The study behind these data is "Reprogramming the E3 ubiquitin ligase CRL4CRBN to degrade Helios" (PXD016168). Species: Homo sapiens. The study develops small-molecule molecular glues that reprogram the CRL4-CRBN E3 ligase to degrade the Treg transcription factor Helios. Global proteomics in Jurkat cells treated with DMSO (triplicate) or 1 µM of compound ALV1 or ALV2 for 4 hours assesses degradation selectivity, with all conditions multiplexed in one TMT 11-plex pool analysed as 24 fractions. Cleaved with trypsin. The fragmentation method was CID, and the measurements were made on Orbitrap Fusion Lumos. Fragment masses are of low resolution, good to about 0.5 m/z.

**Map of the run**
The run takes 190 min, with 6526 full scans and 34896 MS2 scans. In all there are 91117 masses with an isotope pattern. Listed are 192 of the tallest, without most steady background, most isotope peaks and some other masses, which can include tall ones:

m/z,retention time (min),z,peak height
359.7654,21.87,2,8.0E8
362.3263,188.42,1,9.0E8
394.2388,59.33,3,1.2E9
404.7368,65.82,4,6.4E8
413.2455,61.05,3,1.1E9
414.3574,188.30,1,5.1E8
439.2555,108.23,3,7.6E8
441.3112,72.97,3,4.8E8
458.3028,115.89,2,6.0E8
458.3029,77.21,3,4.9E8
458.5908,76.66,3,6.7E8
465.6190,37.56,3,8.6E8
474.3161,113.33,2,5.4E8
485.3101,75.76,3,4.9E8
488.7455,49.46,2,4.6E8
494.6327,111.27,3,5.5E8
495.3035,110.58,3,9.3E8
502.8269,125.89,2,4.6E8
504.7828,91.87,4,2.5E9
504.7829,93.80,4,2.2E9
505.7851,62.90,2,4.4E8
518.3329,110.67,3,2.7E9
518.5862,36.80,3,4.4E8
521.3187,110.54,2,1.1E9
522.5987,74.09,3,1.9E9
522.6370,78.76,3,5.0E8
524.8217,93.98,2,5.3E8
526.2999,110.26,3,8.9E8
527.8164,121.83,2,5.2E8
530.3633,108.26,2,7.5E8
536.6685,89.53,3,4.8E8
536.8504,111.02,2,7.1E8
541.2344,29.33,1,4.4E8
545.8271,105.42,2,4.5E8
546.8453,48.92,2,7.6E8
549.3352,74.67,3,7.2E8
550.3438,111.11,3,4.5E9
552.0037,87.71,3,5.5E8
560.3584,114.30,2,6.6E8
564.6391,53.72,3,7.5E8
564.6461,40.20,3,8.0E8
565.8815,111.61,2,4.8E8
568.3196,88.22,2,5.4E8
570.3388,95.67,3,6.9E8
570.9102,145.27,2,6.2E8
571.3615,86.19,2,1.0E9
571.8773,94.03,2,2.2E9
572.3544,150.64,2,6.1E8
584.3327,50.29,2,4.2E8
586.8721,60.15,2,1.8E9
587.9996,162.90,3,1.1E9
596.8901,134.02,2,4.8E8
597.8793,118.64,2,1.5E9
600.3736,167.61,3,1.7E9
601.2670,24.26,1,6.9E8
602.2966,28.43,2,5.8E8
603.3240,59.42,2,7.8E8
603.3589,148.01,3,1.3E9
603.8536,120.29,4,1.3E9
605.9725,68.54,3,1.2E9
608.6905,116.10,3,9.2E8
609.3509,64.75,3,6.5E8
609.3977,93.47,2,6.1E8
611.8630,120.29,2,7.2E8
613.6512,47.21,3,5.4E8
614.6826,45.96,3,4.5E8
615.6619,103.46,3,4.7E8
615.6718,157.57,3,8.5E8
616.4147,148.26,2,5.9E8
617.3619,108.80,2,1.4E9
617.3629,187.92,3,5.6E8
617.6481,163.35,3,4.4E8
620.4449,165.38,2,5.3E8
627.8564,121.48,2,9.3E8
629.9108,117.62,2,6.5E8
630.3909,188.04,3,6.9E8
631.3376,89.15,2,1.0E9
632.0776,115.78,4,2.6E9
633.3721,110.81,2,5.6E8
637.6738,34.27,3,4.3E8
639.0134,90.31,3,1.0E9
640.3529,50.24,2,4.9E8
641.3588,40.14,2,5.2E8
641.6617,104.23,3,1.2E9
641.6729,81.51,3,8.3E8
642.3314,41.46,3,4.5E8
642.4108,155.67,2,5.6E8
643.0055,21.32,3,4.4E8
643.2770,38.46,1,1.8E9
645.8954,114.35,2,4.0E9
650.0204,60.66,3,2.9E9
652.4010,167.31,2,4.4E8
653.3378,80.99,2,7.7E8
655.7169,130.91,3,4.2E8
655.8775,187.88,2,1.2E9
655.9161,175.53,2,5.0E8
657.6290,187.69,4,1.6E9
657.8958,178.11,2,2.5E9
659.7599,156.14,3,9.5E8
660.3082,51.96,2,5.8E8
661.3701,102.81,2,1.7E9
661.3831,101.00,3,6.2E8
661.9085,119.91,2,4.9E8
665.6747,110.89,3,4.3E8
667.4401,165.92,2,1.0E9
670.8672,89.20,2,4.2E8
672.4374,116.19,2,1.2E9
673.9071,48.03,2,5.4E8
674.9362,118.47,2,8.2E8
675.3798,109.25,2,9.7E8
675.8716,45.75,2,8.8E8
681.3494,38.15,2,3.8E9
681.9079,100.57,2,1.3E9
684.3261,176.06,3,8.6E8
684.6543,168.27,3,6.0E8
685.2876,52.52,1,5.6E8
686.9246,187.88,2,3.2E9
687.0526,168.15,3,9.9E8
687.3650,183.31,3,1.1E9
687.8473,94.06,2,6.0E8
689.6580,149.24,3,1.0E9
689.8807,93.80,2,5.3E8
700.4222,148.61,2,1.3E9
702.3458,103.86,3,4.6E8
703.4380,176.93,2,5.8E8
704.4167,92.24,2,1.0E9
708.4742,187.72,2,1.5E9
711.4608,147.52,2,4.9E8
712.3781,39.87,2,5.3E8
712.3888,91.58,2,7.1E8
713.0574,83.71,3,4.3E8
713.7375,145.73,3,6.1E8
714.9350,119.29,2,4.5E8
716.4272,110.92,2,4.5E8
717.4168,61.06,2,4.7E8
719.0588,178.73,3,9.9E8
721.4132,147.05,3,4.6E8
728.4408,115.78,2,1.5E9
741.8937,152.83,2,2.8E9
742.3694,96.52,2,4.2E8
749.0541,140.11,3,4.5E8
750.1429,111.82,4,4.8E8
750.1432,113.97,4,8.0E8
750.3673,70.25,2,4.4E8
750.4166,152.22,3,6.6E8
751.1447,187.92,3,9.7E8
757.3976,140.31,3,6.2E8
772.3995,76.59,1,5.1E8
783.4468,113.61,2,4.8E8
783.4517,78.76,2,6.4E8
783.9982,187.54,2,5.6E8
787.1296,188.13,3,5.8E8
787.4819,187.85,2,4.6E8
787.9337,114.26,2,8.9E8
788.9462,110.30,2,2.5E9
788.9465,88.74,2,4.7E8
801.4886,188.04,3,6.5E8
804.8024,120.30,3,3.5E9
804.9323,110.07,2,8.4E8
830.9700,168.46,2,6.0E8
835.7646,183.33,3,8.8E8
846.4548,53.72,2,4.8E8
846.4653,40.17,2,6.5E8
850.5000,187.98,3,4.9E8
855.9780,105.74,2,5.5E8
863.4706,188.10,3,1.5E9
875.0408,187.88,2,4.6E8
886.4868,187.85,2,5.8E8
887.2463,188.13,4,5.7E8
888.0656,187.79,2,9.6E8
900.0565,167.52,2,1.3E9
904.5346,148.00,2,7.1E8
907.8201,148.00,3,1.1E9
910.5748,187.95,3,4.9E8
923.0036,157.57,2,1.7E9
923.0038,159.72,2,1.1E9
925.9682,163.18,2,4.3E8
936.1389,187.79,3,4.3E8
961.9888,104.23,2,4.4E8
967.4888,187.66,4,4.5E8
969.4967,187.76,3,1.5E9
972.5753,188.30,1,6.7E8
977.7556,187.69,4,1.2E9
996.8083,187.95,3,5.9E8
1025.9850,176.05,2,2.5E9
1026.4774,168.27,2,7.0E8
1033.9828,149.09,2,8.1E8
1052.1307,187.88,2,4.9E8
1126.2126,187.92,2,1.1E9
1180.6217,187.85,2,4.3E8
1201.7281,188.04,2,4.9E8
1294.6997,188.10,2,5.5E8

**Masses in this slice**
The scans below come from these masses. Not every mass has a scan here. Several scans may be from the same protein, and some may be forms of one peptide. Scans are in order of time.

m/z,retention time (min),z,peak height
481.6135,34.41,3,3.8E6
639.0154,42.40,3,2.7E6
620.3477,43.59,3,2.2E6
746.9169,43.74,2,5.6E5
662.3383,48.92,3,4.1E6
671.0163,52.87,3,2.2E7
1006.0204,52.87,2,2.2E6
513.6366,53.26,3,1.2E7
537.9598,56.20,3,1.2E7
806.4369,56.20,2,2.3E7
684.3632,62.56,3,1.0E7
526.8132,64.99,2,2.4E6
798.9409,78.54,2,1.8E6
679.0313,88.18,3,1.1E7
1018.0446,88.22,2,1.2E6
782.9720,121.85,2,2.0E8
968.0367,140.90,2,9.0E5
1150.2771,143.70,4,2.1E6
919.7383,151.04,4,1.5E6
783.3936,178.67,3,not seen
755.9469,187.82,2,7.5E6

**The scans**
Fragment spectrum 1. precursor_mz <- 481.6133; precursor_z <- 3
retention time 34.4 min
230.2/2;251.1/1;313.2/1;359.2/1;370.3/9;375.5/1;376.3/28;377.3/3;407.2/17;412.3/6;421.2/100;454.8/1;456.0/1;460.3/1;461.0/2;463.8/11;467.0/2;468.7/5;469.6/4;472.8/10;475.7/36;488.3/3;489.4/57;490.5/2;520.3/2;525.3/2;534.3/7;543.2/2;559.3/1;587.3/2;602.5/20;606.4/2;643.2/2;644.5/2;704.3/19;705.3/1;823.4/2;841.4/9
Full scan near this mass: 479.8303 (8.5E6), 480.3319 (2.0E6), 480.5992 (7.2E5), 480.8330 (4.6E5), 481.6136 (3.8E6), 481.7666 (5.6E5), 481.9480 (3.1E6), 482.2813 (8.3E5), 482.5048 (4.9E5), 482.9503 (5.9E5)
Matches:
  (tmt)-EETDHLIK(tmt)	99%
From: Myotubularin-related protein 12 (MTMR12, Q9C0I1)
Fragment matches:
370.3: y_4++
376.3: y_1
377.3: y_1 iso1
412.3: b_5-H2O++
421.2: b_5++
468.7: b_6-H2O++
475.7: precursor-H2O+++
488.3: b_2
489.4: y_2
490.5: y_2 iso1
602.5: y_3
704.3: b_4
705.3: b_4 iso1
823.4: b_5-H2O
841.4: b_5

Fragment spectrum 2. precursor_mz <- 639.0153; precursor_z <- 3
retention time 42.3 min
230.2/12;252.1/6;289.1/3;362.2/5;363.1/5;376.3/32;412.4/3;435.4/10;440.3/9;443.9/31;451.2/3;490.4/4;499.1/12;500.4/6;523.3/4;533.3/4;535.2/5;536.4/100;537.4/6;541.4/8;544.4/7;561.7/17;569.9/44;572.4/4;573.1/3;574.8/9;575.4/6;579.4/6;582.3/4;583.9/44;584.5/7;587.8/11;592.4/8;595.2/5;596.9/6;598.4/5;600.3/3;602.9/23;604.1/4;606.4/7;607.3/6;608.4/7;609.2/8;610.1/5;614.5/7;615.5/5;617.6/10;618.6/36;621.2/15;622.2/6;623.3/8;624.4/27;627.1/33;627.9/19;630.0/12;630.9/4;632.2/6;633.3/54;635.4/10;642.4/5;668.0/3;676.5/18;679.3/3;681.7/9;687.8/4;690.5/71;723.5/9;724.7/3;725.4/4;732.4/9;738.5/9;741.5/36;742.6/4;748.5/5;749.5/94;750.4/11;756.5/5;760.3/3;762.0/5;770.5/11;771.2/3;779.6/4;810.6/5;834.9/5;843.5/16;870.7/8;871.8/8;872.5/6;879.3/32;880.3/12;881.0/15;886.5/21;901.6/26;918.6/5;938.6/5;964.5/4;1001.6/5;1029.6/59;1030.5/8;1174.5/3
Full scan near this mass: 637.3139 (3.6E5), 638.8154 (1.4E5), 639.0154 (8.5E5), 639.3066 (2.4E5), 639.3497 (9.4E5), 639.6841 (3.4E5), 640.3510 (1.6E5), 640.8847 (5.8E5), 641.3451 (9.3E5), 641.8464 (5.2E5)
Matches:
  (tmt)-PITTVC(cam)QHNVC(cam)K(tmt)	99%
From: E3 ubiquitin-protein ligase UHRF1 (UHRF1, Q96T88)
Fragment matches:
376.3: y_1
412.4: a_2
440.3: b_2
443.9: y_5++
523.3: b_3-H2O
536.4: y_2
537.4: y_2 iso1
541.4: b_3
574.8: b_8-H2O++
583.9: b_8++
587.8: y_7++
624.4: b_4-H2O
633.3: precursor-H2O+++
635.4: y_3
642.4: b_4
687.8: y_9++
690.5: b_10++
723.5: b_5-H2O
732.4: y_4-NH3
738.5: y_10++
741.5: b_5
742.6: b_5 iso1
749.5: y_4
750.4: y_4 iso1
770.5: b_11++
886.5: y_5
901.6: b_6
1029.6: b_7
1030.5: b_7 iso1
1174.5: y_7

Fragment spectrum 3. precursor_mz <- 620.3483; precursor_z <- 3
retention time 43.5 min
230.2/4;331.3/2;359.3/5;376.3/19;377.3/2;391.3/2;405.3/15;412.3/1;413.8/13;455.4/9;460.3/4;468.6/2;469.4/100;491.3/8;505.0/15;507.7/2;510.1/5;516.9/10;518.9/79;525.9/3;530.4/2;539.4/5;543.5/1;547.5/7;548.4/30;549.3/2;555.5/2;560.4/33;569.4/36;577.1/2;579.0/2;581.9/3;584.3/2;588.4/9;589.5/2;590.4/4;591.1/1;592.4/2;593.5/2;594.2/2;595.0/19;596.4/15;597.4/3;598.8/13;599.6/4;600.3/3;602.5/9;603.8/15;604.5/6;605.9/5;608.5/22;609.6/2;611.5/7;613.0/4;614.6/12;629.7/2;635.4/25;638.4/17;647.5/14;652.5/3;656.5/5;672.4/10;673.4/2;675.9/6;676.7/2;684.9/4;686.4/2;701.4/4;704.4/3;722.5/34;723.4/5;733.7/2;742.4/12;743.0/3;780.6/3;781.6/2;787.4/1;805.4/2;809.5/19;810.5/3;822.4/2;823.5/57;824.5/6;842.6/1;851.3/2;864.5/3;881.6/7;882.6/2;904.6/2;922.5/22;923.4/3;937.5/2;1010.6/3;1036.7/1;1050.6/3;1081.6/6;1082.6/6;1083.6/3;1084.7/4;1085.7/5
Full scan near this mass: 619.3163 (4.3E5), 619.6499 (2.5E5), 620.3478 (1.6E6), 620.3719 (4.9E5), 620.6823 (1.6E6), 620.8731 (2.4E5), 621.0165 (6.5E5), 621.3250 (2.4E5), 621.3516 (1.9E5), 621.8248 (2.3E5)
Matches:
  (tmt)-LLSEHQVTSSGDK(tmt)	99%
From: Tyrosine-protein kinase ABL2 (ABL2, P42684)
Fragment matches:
359.3: y_1-NH3
376.3: y_1
377.3: y_1 iso1
405.3: b_5++
469.4: b_6++
491.3: y_2
516.9: y_8-H2O++
518.9: b_7++
525.9: y_8++
548.4: y_3
549.3: y_3 iso1
560.4: b_8-H2O++
569.4: b_8++
613.0: b_9++
614.6: precursor-H2O+++
635.4: y_4
647.5: b_10-H2O++
656.5: b_10++
672.4: b_4
673.4: b_4 iso1
684.9: b_11++
704.4: y_5-H2O
722.5: y_5
723.4: y_5 iso1
742.4: b_12++
805.4: y_6-H2O
809.5: b_5
810.5: b_5 iso1
823.5: y_6
824.5: y_6 iso1
922.5: y_7
923.4: y_7 iso1
937.5: b_6
1050.6: y_8

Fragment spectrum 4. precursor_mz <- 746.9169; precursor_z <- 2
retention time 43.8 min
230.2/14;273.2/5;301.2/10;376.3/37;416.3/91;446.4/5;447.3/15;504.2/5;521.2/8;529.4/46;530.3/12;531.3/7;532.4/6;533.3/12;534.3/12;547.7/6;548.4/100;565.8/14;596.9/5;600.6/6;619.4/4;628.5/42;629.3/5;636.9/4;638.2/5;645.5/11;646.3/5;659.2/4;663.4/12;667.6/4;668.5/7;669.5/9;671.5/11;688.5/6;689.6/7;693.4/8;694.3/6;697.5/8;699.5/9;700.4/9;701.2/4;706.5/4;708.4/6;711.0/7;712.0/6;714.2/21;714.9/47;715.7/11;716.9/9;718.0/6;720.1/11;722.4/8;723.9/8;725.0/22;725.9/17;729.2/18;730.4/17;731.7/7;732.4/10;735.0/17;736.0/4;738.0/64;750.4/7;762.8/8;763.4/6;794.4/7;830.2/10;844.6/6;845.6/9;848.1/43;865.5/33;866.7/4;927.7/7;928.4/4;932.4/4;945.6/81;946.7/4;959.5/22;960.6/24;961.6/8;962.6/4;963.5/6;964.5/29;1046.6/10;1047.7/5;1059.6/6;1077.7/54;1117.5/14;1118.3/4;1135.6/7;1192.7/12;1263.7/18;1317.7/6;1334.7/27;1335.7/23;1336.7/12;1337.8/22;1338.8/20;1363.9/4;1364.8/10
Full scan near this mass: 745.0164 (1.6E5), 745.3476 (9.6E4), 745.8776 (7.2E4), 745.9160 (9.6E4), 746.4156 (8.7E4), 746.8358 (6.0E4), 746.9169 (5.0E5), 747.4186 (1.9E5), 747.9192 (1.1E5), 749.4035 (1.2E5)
Matches:
  (tmt)-ADIVDSDTAK(tmt)	99%
From: Bridge-like lipid transfer protein family member 1 (BLTP1, Q2LD37)
Fragment matches:
273.2: a_1
301.2: b_1
376.3: y_1
416.3: b_2
447.3: y_2
529.4: b_3
530.3: b_3 iso1
548.4: y_3
596.9: y_9++
628.5: b_4
629.3: b_4 iso1
645.5: y_4-H2O
646.3: y_4-H2O iso1
663.4: y_4
732.4: y_5-H2O
738.0: precursor-H2O++
750.4: y_5
865.5: y_6
866.7: y_6 iso1
945.6: b_7
946.7: b_7 iso1
964.5: y_7
1046.6: b_8
1047.7: b_8 iso1
1059.6: y_8-H2O
1077.7: y_8
1117.5: b_9
1118.3: b_9 iso1
1192.7: y_9

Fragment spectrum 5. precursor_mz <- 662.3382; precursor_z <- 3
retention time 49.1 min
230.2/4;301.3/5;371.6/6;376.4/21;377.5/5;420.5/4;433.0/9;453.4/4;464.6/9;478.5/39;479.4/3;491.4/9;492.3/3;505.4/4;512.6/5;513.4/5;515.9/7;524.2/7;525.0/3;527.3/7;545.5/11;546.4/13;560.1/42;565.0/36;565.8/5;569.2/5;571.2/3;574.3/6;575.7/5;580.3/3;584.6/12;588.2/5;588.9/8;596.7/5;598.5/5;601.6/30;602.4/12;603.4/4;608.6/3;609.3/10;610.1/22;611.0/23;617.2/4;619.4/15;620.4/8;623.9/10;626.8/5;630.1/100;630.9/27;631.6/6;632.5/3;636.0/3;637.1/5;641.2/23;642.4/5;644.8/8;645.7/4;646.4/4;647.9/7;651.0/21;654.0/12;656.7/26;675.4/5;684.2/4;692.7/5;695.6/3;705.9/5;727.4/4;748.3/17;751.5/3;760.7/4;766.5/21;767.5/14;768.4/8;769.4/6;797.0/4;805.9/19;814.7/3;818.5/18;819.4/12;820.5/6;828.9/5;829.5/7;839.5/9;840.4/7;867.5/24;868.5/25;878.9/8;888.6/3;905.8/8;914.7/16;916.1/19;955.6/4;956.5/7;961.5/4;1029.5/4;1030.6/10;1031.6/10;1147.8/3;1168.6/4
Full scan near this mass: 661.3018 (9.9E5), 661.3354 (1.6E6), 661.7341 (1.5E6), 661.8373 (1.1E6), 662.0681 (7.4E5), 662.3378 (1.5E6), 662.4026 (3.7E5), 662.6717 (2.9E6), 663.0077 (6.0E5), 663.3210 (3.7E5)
Matches:
  (tmt)-NSNIC(cam)HYTFQDK(tmt)	98%
From: TRAF-interacting protein with FHA domain-containing protein A (TIFA, Q96CG3)
Fragment matches:
376.4: y_1
377.5: y_1 iso1
478.5: b_6++
491.4: y_2
492.3: y_2 iso1
515.9: y_6++
527.3: b_3-H2O
560.1: b_7++
584.6: y_7++
619.4: y_3
620.4: y_3 iso1
656.7: precursor-H2O+++
766.5: y_4
818.5: b_5
819.4: b_5 iso1
867.5: y_5
955.6: b_6
1030.6: y_6

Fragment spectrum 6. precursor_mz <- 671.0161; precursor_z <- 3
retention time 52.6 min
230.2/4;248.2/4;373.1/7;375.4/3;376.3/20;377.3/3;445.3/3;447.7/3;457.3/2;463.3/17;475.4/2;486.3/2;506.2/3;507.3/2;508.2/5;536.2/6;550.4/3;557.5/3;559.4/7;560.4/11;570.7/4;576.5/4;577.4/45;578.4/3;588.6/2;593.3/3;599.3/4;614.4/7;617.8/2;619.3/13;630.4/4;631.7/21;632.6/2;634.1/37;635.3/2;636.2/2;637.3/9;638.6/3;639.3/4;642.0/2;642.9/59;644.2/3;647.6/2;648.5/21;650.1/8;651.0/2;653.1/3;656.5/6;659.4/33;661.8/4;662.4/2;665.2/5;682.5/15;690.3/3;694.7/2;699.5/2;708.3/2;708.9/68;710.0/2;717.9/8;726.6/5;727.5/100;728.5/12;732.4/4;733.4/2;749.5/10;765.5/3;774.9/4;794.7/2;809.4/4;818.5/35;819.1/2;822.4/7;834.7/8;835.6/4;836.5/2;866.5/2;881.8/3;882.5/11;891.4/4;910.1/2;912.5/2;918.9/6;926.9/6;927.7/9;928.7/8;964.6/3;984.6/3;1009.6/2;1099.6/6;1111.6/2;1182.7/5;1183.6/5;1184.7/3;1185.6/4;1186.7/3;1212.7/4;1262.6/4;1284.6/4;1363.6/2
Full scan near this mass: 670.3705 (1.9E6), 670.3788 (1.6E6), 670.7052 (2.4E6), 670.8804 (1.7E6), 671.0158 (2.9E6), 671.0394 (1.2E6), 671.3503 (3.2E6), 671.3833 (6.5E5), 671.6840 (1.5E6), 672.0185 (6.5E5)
Matches:
  (tmt)-AGQAGLPC(cam)DYTANSK(tmt)	99%
From: Major centromere autoantigen B (CENPB, P07199)
Fragment matches:
376.3: y_1
377.3: y_1 iso1
445.3: y_2-H2O
463.3: y_2
486.3: b_3
550.4: b_9++
559.4: y_3-H2O
560.4: y_3-NH3
577.4: y_3
578.4: y_3 iso1
614.4: b_5
630.4: y_4-H2O
631.7: b_10++
634.1: y_9-H2O++
642.9: y_9++
648.5: y_4
682.5: b_11++
708.9: b_12-H2O++
717.9: b_12++
727.5: b_6
728.5: b_6 iso1
732.4: y_5-NH3
733.4: y_5-NH3 iso1
749.5: y_5
774.9: b_13++
818.5: b_14++
912.5: y_6
984.6: b_8
1099.6: b_9
1262.6: b_10
1284.6: y_9
1363.6: b_11

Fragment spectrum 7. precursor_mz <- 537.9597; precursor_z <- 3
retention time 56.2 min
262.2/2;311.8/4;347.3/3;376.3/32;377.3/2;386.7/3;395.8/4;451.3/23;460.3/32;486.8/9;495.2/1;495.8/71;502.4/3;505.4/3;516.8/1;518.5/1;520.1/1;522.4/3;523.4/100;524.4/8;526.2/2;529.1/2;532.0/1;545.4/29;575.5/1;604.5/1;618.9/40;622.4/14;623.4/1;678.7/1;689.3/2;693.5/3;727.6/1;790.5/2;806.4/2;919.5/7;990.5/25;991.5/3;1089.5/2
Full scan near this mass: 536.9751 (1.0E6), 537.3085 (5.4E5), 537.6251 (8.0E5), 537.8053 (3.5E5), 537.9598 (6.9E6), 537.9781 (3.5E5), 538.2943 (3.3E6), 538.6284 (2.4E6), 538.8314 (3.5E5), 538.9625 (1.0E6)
Matches:
  (tmt)-SQEDTEAVFK(tmt)	99%
From: U3 small nucleolar RNA-associated protein 6 homolog (UTP6, Q9NYH9)
Fragment matches:
311.8: y_3++
347.3: y_4++
376.3: y_1
377.3: y_1 iso1
386.7: b_5-H2O++
395.8: b_5++
451.3: b_6-H2O++
460.3: b_6++
486.8: b_7-H2O++
495.8: b_7++
505.4: y_2-H2O
523.4: y_2
524.4: y_2 iso1
545.4: b_8++
618.9: b_9++
622.4: y_3
623.4: y_3 iso1
693.5: y_4
790.5: b_5
919.5: b_6
990.5: b_7
991.5: b_7 iso1
1089.5: b_8

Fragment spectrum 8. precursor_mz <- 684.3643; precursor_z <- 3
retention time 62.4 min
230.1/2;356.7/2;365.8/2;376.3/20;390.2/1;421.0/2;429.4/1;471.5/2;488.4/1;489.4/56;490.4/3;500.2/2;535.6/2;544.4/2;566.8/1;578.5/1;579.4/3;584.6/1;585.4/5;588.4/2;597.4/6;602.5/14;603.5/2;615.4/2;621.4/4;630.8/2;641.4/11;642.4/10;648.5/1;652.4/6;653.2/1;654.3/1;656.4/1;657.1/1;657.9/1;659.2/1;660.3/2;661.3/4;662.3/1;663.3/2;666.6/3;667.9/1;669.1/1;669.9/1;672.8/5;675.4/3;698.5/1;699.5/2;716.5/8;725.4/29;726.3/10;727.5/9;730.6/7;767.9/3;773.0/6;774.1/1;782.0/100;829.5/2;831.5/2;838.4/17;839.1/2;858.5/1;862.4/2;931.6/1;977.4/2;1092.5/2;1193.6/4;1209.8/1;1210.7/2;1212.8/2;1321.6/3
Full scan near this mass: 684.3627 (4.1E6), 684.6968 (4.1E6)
Matches:
  (ac)-M(ox)EADK(tmt)DDTQQILK(tmt)	99%
From: N-myc-interactor (NMI, Q13287)
Fragment matches:
376.3: y_1
489.4: y_2
490.4: y_2 iso1
585.4: y_3-NH3
588.4: b_8-H2O++
597.4: b_8++
602.5: y_3
603.5: y_3 iso1
621.4: y_12+++
652.4: b_9-H2O++
661.3: b_9++
716.5: b_10-H2O++
725.4: b_10++
730.6: y_4
773.0: b_11-H2O++
782.0: b_11++
829.5: b_12-H2O++
831.5: y_10++
838.4: b_12++
862.4: b_5
977.4: b_6
1092.5: b_7
1193.6: b_8
1321.6: b_9

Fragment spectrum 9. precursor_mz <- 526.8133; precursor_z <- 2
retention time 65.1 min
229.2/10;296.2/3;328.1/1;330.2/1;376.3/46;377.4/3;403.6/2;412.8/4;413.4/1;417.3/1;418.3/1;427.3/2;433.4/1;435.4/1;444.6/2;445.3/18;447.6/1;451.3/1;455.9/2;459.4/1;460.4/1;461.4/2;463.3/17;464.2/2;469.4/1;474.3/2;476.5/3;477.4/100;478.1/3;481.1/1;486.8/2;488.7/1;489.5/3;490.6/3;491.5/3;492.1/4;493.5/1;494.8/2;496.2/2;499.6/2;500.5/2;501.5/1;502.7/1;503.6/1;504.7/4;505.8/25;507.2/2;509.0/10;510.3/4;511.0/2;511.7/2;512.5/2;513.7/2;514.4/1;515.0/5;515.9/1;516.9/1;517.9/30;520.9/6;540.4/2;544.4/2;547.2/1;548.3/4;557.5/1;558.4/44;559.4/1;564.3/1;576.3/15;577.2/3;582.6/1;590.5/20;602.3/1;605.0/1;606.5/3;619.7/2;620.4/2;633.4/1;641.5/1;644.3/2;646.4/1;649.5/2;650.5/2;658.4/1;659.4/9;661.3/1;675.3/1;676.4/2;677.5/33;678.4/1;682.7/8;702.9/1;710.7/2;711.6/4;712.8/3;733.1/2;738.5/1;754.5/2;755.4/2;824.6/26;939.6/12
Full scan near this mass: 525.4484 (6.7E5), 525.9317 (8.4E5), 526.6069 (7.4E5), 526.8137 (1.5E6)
Matches:
  LDFSITK(tmt)	98%
From: Dolichyl-diphosphooligosaccharide--protein glycosyltransferase subunit 1 (RPN1, P04843)
Fragment matches:
229.2: b_2
376.3: y_1
377.4: y_1 iso1
412.8: y_5++
445.3: b_4-H2O
463.3: b_4
464.2: b_4 iso1
477.4: y_2
517.9: precursor-H2O++
548.3: a_5
558.4: b_5-H2O
559.4: b_5-H2O iso1
576.3: b_5
577.2: b_5 iso1
590.5: y_3
659.4: b_6-H2O
677.5: y_4
678.4: y_4 iso1
824.6: y_5
939.6: y_6

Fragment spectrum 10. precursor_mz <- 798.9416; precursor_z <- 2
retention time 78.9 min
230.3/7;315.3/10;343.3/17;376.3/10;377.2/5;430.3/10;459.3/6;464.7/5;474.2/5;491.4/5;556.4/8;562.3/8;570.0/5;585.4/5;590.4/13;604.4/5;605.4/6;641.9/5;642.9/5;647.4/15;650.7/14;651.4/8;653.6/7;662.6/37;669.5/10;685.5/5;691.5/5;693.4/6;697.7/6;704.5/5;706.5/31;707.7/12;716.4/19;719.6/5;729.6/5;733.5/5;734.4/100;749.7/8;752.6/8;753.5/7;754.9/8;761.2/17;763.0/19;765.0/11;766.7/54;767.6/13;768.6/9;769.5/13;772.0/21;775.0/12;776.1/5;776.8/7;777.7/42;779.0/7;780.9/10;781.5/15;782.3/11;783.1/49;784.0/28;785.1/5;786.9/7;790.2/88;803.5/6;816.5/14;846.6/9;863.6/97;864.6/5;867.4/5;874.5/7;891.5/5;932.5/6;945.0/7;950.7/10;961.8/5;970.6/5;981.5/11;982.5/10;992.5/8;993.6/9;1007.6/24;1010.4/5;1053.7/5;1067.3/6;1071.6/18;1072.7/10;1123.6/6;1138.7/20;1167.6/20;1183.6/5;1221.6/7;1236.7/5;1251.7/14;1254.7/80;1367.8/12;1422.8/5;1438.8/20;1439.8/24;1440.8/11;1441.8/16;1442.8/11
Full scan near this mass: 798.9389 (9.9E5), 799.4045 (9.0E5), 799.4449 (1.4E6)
Matches:
  (tmt)-ISC(cam)GSPPPILNGR	99%
From: Complement receptor type 2 (CR2, P20023)
Fragment matches:
315.3: a_1
343.3: b_1
430.3: b_2
459.3: y_4
562.3: a_3
590.4: b_3
647.4: b_4
651.4: y_6-H2O
669.5: y_6
706.5: a_5
716.4: b_5-H2O
734.4: b_5
766.7: y_7
767.6: y_7 iso1
790.2: precursor-H2O++
803.5: a_6
846.6: y_8-NH3
863.6: y_8
864.6: y_8 iso1
950.7: y_9
1007.6: y_10 or b_8-H2O
1138.7: b_9
1167.6: y_11
1236.7: y_12-H2O
1251.7: b_10
1254.7: y_12
1422.8: b_12

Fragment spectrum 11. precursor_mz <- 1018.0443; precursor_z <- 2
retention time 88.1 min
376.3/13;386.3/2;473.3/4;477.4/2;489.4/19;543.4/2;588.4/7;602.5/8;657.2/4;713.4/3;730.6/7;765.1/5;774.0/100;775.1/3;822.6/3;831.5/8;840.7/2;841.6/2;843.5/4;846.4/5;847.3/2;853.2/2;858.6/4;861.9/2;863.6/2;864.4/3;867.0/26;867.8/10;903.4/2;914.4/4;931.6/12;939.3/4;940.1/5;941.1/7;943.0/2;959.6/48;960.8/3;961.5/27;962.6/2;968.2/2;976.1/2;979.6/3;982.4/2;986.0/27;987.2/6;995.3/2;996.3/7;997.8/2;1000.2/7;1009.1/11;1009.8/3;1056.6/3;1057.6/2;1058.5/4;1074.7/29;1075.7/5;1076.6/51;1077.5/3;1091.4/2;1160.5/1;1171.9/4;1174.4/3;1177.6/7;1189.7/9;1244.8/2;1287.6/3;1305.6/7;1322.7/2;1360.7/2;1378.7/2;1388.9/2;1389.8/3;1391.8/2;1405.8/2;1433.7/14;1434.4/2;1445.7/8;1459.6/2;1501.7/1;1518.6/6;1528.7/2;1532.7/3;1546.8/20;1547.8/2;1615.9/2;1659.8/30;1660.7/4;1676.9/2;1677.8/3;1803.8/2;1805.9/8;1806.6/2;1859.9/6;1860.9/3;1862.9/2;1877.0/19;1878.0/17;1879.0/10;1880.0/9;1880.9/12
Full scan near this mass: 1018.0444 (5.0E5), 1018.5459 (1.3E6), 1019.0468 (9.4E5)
Against scan 8, the neutral mass is about 16.00 Da lighter. Recurring here: scan 8's y_1, y_2, y_3, y_4 and y_10++. Moved by the same mass: that scan's b_5 to 846.4, b_6 to 961.5, b_7 to 1076.6, b_8 to 1177.6, b_9 to 1305.6.
Matches:
  (ac)-MEADK(tmt)DDTQQILK(tmt)	99%
From: N-myc-interactor (NMI, Q13287)
Fragment matches:
376.3: y_1
489.4: y_2
602.5: y_3
730.6: y_4
774.0: y_9++ or b_11++
831.5: y_10++
841.6: y_5-NH3
846.4: b_5
847.3: b_5 iso1
858.6: y_5
867.0: y_11++
931.6: y_12++
959.6: y_6
960.8: y_6 iso1
961.5: b_6
962.6: b_6 iso1
1009.1: precursor-H2O++
1058.5: b_7-H2O
1074.7: y_7
1075.7: y_7 iso1
1076.6: b_7
1077.5: b_7 iso1
1160.5: b_8-NH3
1177.6: b_8
1189.7: y_8
1287.6: b_9-H2O
1305.6: b_9
1433.7: b_10
1546.8: b_11
1547.8: b_11 iso1
1659.8: b_12
1660.7: b_12 iso1

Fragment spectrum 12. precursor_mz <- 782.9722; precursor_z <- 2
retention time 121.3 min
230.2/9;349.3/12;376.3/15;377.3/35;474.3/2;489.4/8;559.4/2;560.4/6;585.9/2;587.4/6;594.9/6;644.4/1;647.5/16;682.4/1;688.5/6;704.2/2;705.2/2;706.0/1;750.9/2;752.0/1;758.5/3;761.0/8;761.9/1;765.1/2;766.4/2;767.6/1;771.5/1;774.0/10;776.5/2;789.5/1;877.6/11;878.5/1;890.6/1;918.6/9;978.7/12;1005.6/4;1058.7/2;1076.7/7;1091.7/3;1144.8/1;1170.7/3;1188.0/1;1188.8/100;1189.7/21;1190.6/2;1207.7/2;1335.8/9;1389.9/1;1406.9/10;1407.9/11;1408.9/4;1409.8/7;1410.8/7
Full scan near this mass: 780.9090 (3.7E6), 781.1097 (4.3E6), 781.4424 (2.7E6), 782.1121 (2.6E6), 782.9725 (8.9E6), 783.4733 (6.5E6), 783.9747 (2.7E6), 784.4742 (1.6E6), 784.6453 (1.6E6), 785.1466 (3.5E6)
Matches:
  (tmt)-AIDLFTDAIK(tmt)	75%
Fragment matches:
376.3: y_1
489.4: y_2
560.4: y_3
758.5: y_5-H2O
771.5: b_5-H2O
774.0: precursor-H2O++
776.5: y_5
789.5: b_5
1005.6: b_7
1076.7: b_8

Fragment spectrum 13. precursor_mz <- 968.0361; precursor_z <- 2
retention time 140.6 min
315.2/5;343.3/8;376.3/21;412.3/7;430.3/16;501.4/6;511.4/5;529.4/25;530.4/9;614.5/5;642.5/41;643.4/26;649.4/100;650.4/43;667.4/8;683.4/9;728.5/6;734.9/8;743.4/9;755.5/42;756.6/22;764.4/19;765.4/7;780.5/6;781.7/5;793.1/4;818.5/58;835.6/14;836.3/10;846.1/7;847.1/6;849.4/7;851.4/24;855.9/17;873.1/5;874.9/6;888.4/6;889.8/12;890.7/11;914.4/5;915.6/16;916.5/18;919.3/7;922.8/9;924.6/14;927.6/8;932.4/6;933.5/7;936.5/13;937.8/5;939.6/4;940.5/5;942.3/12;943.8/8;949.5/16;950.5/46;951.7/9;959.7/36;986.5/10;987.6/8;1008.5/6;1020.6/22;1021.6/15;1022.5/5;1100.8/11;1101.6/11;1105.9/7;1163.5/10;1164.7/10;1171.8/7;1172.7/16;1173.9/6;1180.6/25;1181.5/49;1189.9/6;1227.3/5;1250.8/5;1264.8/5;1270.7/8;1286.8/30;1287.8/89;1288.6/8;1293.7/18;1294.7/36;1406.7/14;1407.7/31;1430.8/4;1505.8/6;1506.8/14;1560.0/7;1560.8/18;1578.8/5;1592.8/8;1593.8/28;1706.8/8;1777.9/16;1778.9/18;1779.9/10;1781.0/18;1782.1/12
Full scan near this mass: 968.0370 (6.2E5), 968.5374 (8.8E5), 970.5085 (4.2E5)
Matches:
  (tmt)-LSVLLC(cam)ANADGSEK(tmt)	99%
From: Major centromere autoantigen B (CENPB, P07199)
Fragment matches:
315.2: a_1
343.3: b_1
376.3: y_1
412.3: b_2-H2O
430.3: b_2
501.4: a_3
511.4: b_3-H2O
529.4: b_3
530.4: b_3 iso1
614.5: a_4
642.5: b_4
649.4: y_4
650.4: y_4 iso1
755.5: b_5
756.6: b_5 iso1
764.4: y_5
765.4: y_5 iso1
818.5: y_6-NH3
835.6: y_6
915.6: b_6
932.4: y_7-NH3
949.5: y_7
986.5: b_7
1020.6: y_8
1021.6: y_8 iso1
1100.8: b_8
1163.5: y_9-NH3
1171.8: b_9
1180.6: y_9
1286.8: b_10
1293.7: y_10
1406.7: y_11
1430.8: b_12
1505.8: y_12
1592.8: y_13

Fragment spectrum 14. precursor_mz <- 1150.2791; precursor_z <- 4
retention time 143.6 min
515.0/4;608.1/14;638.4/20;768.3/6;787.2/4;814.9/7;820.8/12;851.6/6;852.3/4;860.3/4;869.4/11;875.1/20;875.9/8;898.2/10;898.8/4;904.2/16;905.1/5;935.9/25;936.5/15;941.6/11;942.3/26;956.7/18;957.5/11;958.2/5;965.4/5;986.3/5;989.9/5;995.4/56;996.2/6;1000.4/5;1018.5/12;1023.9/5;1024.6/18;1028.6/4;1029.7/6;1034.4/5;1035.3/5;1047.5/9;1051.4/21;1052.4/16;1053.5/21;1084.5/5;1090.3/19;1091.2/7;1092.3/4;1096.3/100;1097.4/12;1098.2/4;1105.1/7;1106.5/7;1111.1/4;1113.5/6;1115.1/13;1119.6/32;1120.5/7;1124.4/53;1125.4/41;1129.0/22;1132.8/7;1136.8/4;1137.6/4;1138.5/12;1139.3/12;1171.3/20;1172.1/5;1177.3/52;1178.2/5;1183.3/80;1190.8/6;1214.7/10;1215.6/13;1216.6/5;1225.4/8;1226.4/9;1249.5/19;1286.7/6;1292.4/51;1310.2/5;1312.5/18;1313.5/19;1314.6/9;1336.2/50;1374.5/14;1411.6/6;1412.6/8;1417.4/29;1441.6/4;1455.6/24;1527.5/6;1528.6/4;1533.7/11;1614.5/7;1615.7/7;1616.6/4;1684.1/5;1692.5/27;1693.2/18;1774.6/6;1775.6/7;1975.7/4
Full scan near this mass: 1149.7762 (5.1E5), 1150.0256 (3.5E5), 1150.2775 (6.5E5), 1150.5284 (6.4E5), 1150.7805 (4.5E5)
Matches:
  (tmt)-SLLQENNWPPHRPIPEYGTYSLC(cam)SSQSSSPTEMDENES as its M+2 isotope	85%
From: TRAF-interacting protein with FHA domain-containing protein A (TIFA, Q96CG3)
Fragment matches:
608.1: b_8++
820.8: b_19+++
851.6: b_12++
875.1: b_20+++
904.2: b_21+++
941.6: b_22+++
956.7: b_14++
1028.6: b_7
1034.4: y_9-NH3
1051.4: y_9
1052.4: y_9 iso1
1138.5: y_10
1214.7: b_8
1225.4: y_11
1312.5: y_12
1527.5: y_14
1528.6: y_14 iso1
1614.5: y_15
1615.7: y_15 iso1
1774.6: y_16
1775.6: y_16 iso1

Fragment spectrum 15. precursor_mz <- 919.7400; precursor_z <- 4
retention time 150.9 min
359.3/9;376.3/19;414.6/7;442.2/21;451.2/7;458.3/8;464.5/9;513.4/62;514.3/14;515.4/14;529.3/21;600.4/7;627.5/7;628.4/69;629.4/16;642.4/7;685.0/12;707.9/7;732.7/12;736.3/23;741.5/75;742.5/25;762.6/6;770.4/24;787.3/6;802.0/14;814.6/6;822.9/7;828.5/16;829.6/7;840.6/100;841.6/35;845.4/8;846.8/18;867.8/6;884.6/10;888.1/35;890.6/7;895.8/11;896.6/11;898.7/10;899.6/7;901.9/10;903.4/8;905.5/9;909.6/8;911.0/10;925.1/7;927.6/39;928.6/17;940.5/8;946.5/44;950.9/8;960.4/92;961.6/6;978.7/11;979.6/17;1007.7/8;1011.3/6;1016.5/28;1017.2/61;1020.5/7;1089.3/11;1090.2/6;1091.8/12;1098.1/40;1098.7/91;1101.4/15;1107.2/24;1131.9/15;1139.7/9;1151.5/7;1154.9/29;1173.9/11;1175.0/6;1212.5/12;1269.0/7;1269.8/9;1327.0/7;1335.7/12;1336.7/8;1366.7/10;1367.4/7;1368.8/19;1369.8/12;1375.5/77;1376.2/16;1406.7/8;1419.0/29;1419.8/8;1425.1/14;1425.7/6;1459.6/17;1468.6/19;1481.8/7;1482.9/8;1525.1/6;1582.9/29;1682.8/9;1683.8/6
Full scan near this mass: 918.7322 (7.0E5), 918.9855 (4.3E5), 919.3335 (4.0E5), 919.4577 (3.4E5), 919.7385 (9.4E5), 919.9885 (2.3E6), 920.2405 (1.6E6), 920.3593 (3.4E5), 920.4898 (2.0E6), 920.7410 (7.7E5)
Matches:
  (tmt)-EVGILVSPDNDIYIAGGYRPSSSEVSIDHK(tmt)	99%
From: Kelch repeat and BTB domain-containing protein 8 (KBTBD8, Q8NFY9)
Fragment matches:
359.3: b_1
376.3: y_1
458.3: b_2
464.5: y_6++ or b_7++
513.4: y_2
514.3: y_2 iso1
600.4: a_4
628.4: y_3 or b_4
707.9: y_11++
741.5: y_4 or b_5
770.4: y_19+++
828.5: y_5
829.6: y_5 iso1
840.6: b_6
841.6: b_6 iso1
846.8: y_21+++
927.6: y_6 or b_7
946.5: y_24+++
960.4: y_16++
1016.5: y_17++
1089.3: y_18-H2O++
1098.1: y_18++
1131.9: b_19++
1139.7: b_9
1154.9: y_19++
1212.5: y_20++
1327.0: y_22++
1368.8: b_11
1369.8: b_11 iso1
1375.5: b_24++ or y_23++
1419.0: y_24++
1425.1: b_25++
1468.6: y_25++ or b_26++
1481.8: b_12
1482.9: b_12 iso1

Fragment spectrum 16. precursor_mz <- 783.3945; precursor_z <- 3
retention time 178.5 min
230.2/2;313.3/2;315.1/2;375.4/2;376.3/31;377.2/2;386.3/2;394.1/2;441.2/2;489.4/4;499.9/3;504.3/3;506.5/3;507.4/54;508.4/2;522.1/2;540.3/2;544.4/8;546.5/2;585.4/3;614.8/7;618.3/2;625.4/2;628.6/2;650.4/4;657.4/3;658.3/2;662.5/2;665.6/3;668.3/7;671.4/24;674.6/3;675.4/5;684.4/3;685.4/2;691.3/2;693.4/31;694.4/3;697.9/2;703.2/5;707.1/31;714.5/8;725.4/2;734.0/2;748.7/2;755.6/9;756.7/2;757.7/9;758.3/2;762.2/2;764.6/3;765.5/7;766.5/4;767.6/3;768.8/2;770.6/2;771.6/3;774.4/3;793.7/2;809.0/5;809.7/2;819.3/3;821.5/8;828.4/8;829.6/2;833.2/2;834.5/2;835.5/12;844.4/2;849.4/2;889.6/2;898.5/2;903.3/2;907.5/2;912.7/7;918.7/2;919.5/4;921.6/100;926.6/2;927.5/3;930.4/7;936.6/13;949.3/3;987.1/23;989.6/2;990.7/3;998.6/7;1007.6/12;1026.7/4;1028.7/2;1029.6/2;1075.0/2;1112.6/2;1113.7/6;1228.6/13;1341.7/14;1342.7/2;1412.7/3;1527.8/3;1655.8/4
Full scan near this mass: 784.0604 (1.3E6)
Matches:
  (tmt)-NSLYQYDDIADQWMK(tmt)	99%
From: Kelch repeat and BTB domain-containing protein 8 (KBTBD8, Q8NFY9)
Fragment matches:
376.3: y_1
377.2: y_1 iso1
489.4: y_2-H2O
504.3: y_6++
507.4: y_2
508.4: y_2 iso1
544.4: b_3
614.8: b_8++
662.5: b_9-H2O++
671.4: b_9++
693.4: y_3
694.4: y_3 iso1
707.1: b_10++
755.6: b_11-H2O++
757.7: y_10++
764.6: b_11++
821.5: y_4
828.4: b_12++
835.5: b_5
919.5: y_5-NH3
921.6: b_13++
936.6: y_5
987.1: b_14++
998.6: b_6
1007.6: y_6
1113.7: b_7
1228.6: b_8
1341.7: b_9
1342.7: b_9 iso1
1412.7: b_10
1527.8: b_11
1655.8: b_12

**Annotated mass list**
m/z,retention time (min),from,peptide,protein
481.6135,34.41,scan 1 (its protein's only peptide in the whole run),(tmt)-EETDHLIK(tmt),MTMR12 (rests on one peptide)
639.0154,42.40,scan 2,(tmt)-PITTVC(cam)QHNVC(cam)K(tmt),UHRF1
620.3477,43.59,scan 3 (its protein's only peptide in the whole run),(tmt)-LLSEHQVTSSGDK(tmt),ABL2 (rests on one peptide)
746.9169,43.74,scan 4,(tmt)-ADIVDSDTAK(tmt),BLTP1
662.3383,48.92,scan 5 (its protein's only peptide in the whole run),(tmt)-NSNIC(cam)HYTFQDK(tmt),TIFA (rests on one peptide)
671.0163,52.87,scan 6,(tmt)-AGQAGLPC(cam)DYTANSK(tmt),CENPB
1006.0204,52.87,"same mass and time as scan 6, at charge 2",(tmt)-AGQAGLPC(cam)DYTANSK(tmt),CENPB
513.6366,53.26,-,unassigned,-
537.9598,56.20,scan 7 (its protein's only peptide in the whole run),(tmt)-SQEDTEAVFK(tmt),UTP6 (rests on one peptide)
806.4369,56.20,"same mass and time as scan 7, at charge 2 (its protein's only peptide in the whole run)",(tmt)-SQEDTEAVFK(tmt),UTP6 (rests on one peptide)
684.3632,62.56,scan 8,(ac)-M(ox)EADK(tmt)DDTQQILK(tmt),NMI
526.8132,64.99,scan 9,LDFSITK(tmt),RPN1
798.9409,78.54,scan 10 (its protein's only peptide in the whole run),(tmt)-ISC(cam)GSPPPILNGR,CR2 (rests on one peptide)
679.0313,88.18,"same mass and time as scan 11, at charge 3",(ac)-MEADK(tmt)DDTQQILK(tmt),NMI
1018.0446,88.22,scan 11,(ac)-MEADK(tmt)DDTQQILK(tmt),NMI
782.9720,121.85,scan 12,(tmt)-AIDLFTDAIK(tmt) (uncertain),-
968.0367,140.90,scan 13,(tmt)-LSVLLC(cam)ANADGSEK(tmt),CENPB
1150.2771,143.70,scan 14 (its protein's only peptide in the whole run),(tmt)-SLLQENNWPPHRPIPEYGTYSLC(cam)SSQSSSPTEMDENES as its M+2 isotope,TIFA (rests on one peptide)
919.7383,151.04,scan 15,(tmt)-EVGILVSPDNDIYIAGGYRPSSSEVSIDHK(tmt),KBTBD8
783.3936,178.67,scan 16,(tmt)-NSLYQYDDIADQWMK(tmt),KBTBD8
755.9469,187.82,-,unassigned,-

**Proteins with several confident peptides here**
- Scans 5 and 14: 2 peptides of TRAF-interacting protein with FHA domain-containing protein A (TIFA, Q96CG3). These scans cover residues 52-63 and 147-184 of its 184 residues.
- Scans 6 and 13: 2 peptides of Major centromere autoantigen B (CENPB, P07199). These scans cover residues 225-238 and 252-266 of its 599 residues.
- Scans 15 and 16: 2 peptides of Kelch repeat and BTB domain-containing protein 8 (KBTBD8, Q8NFY9). These scans cover residues 326-355 and 556-570 of its 601 residues.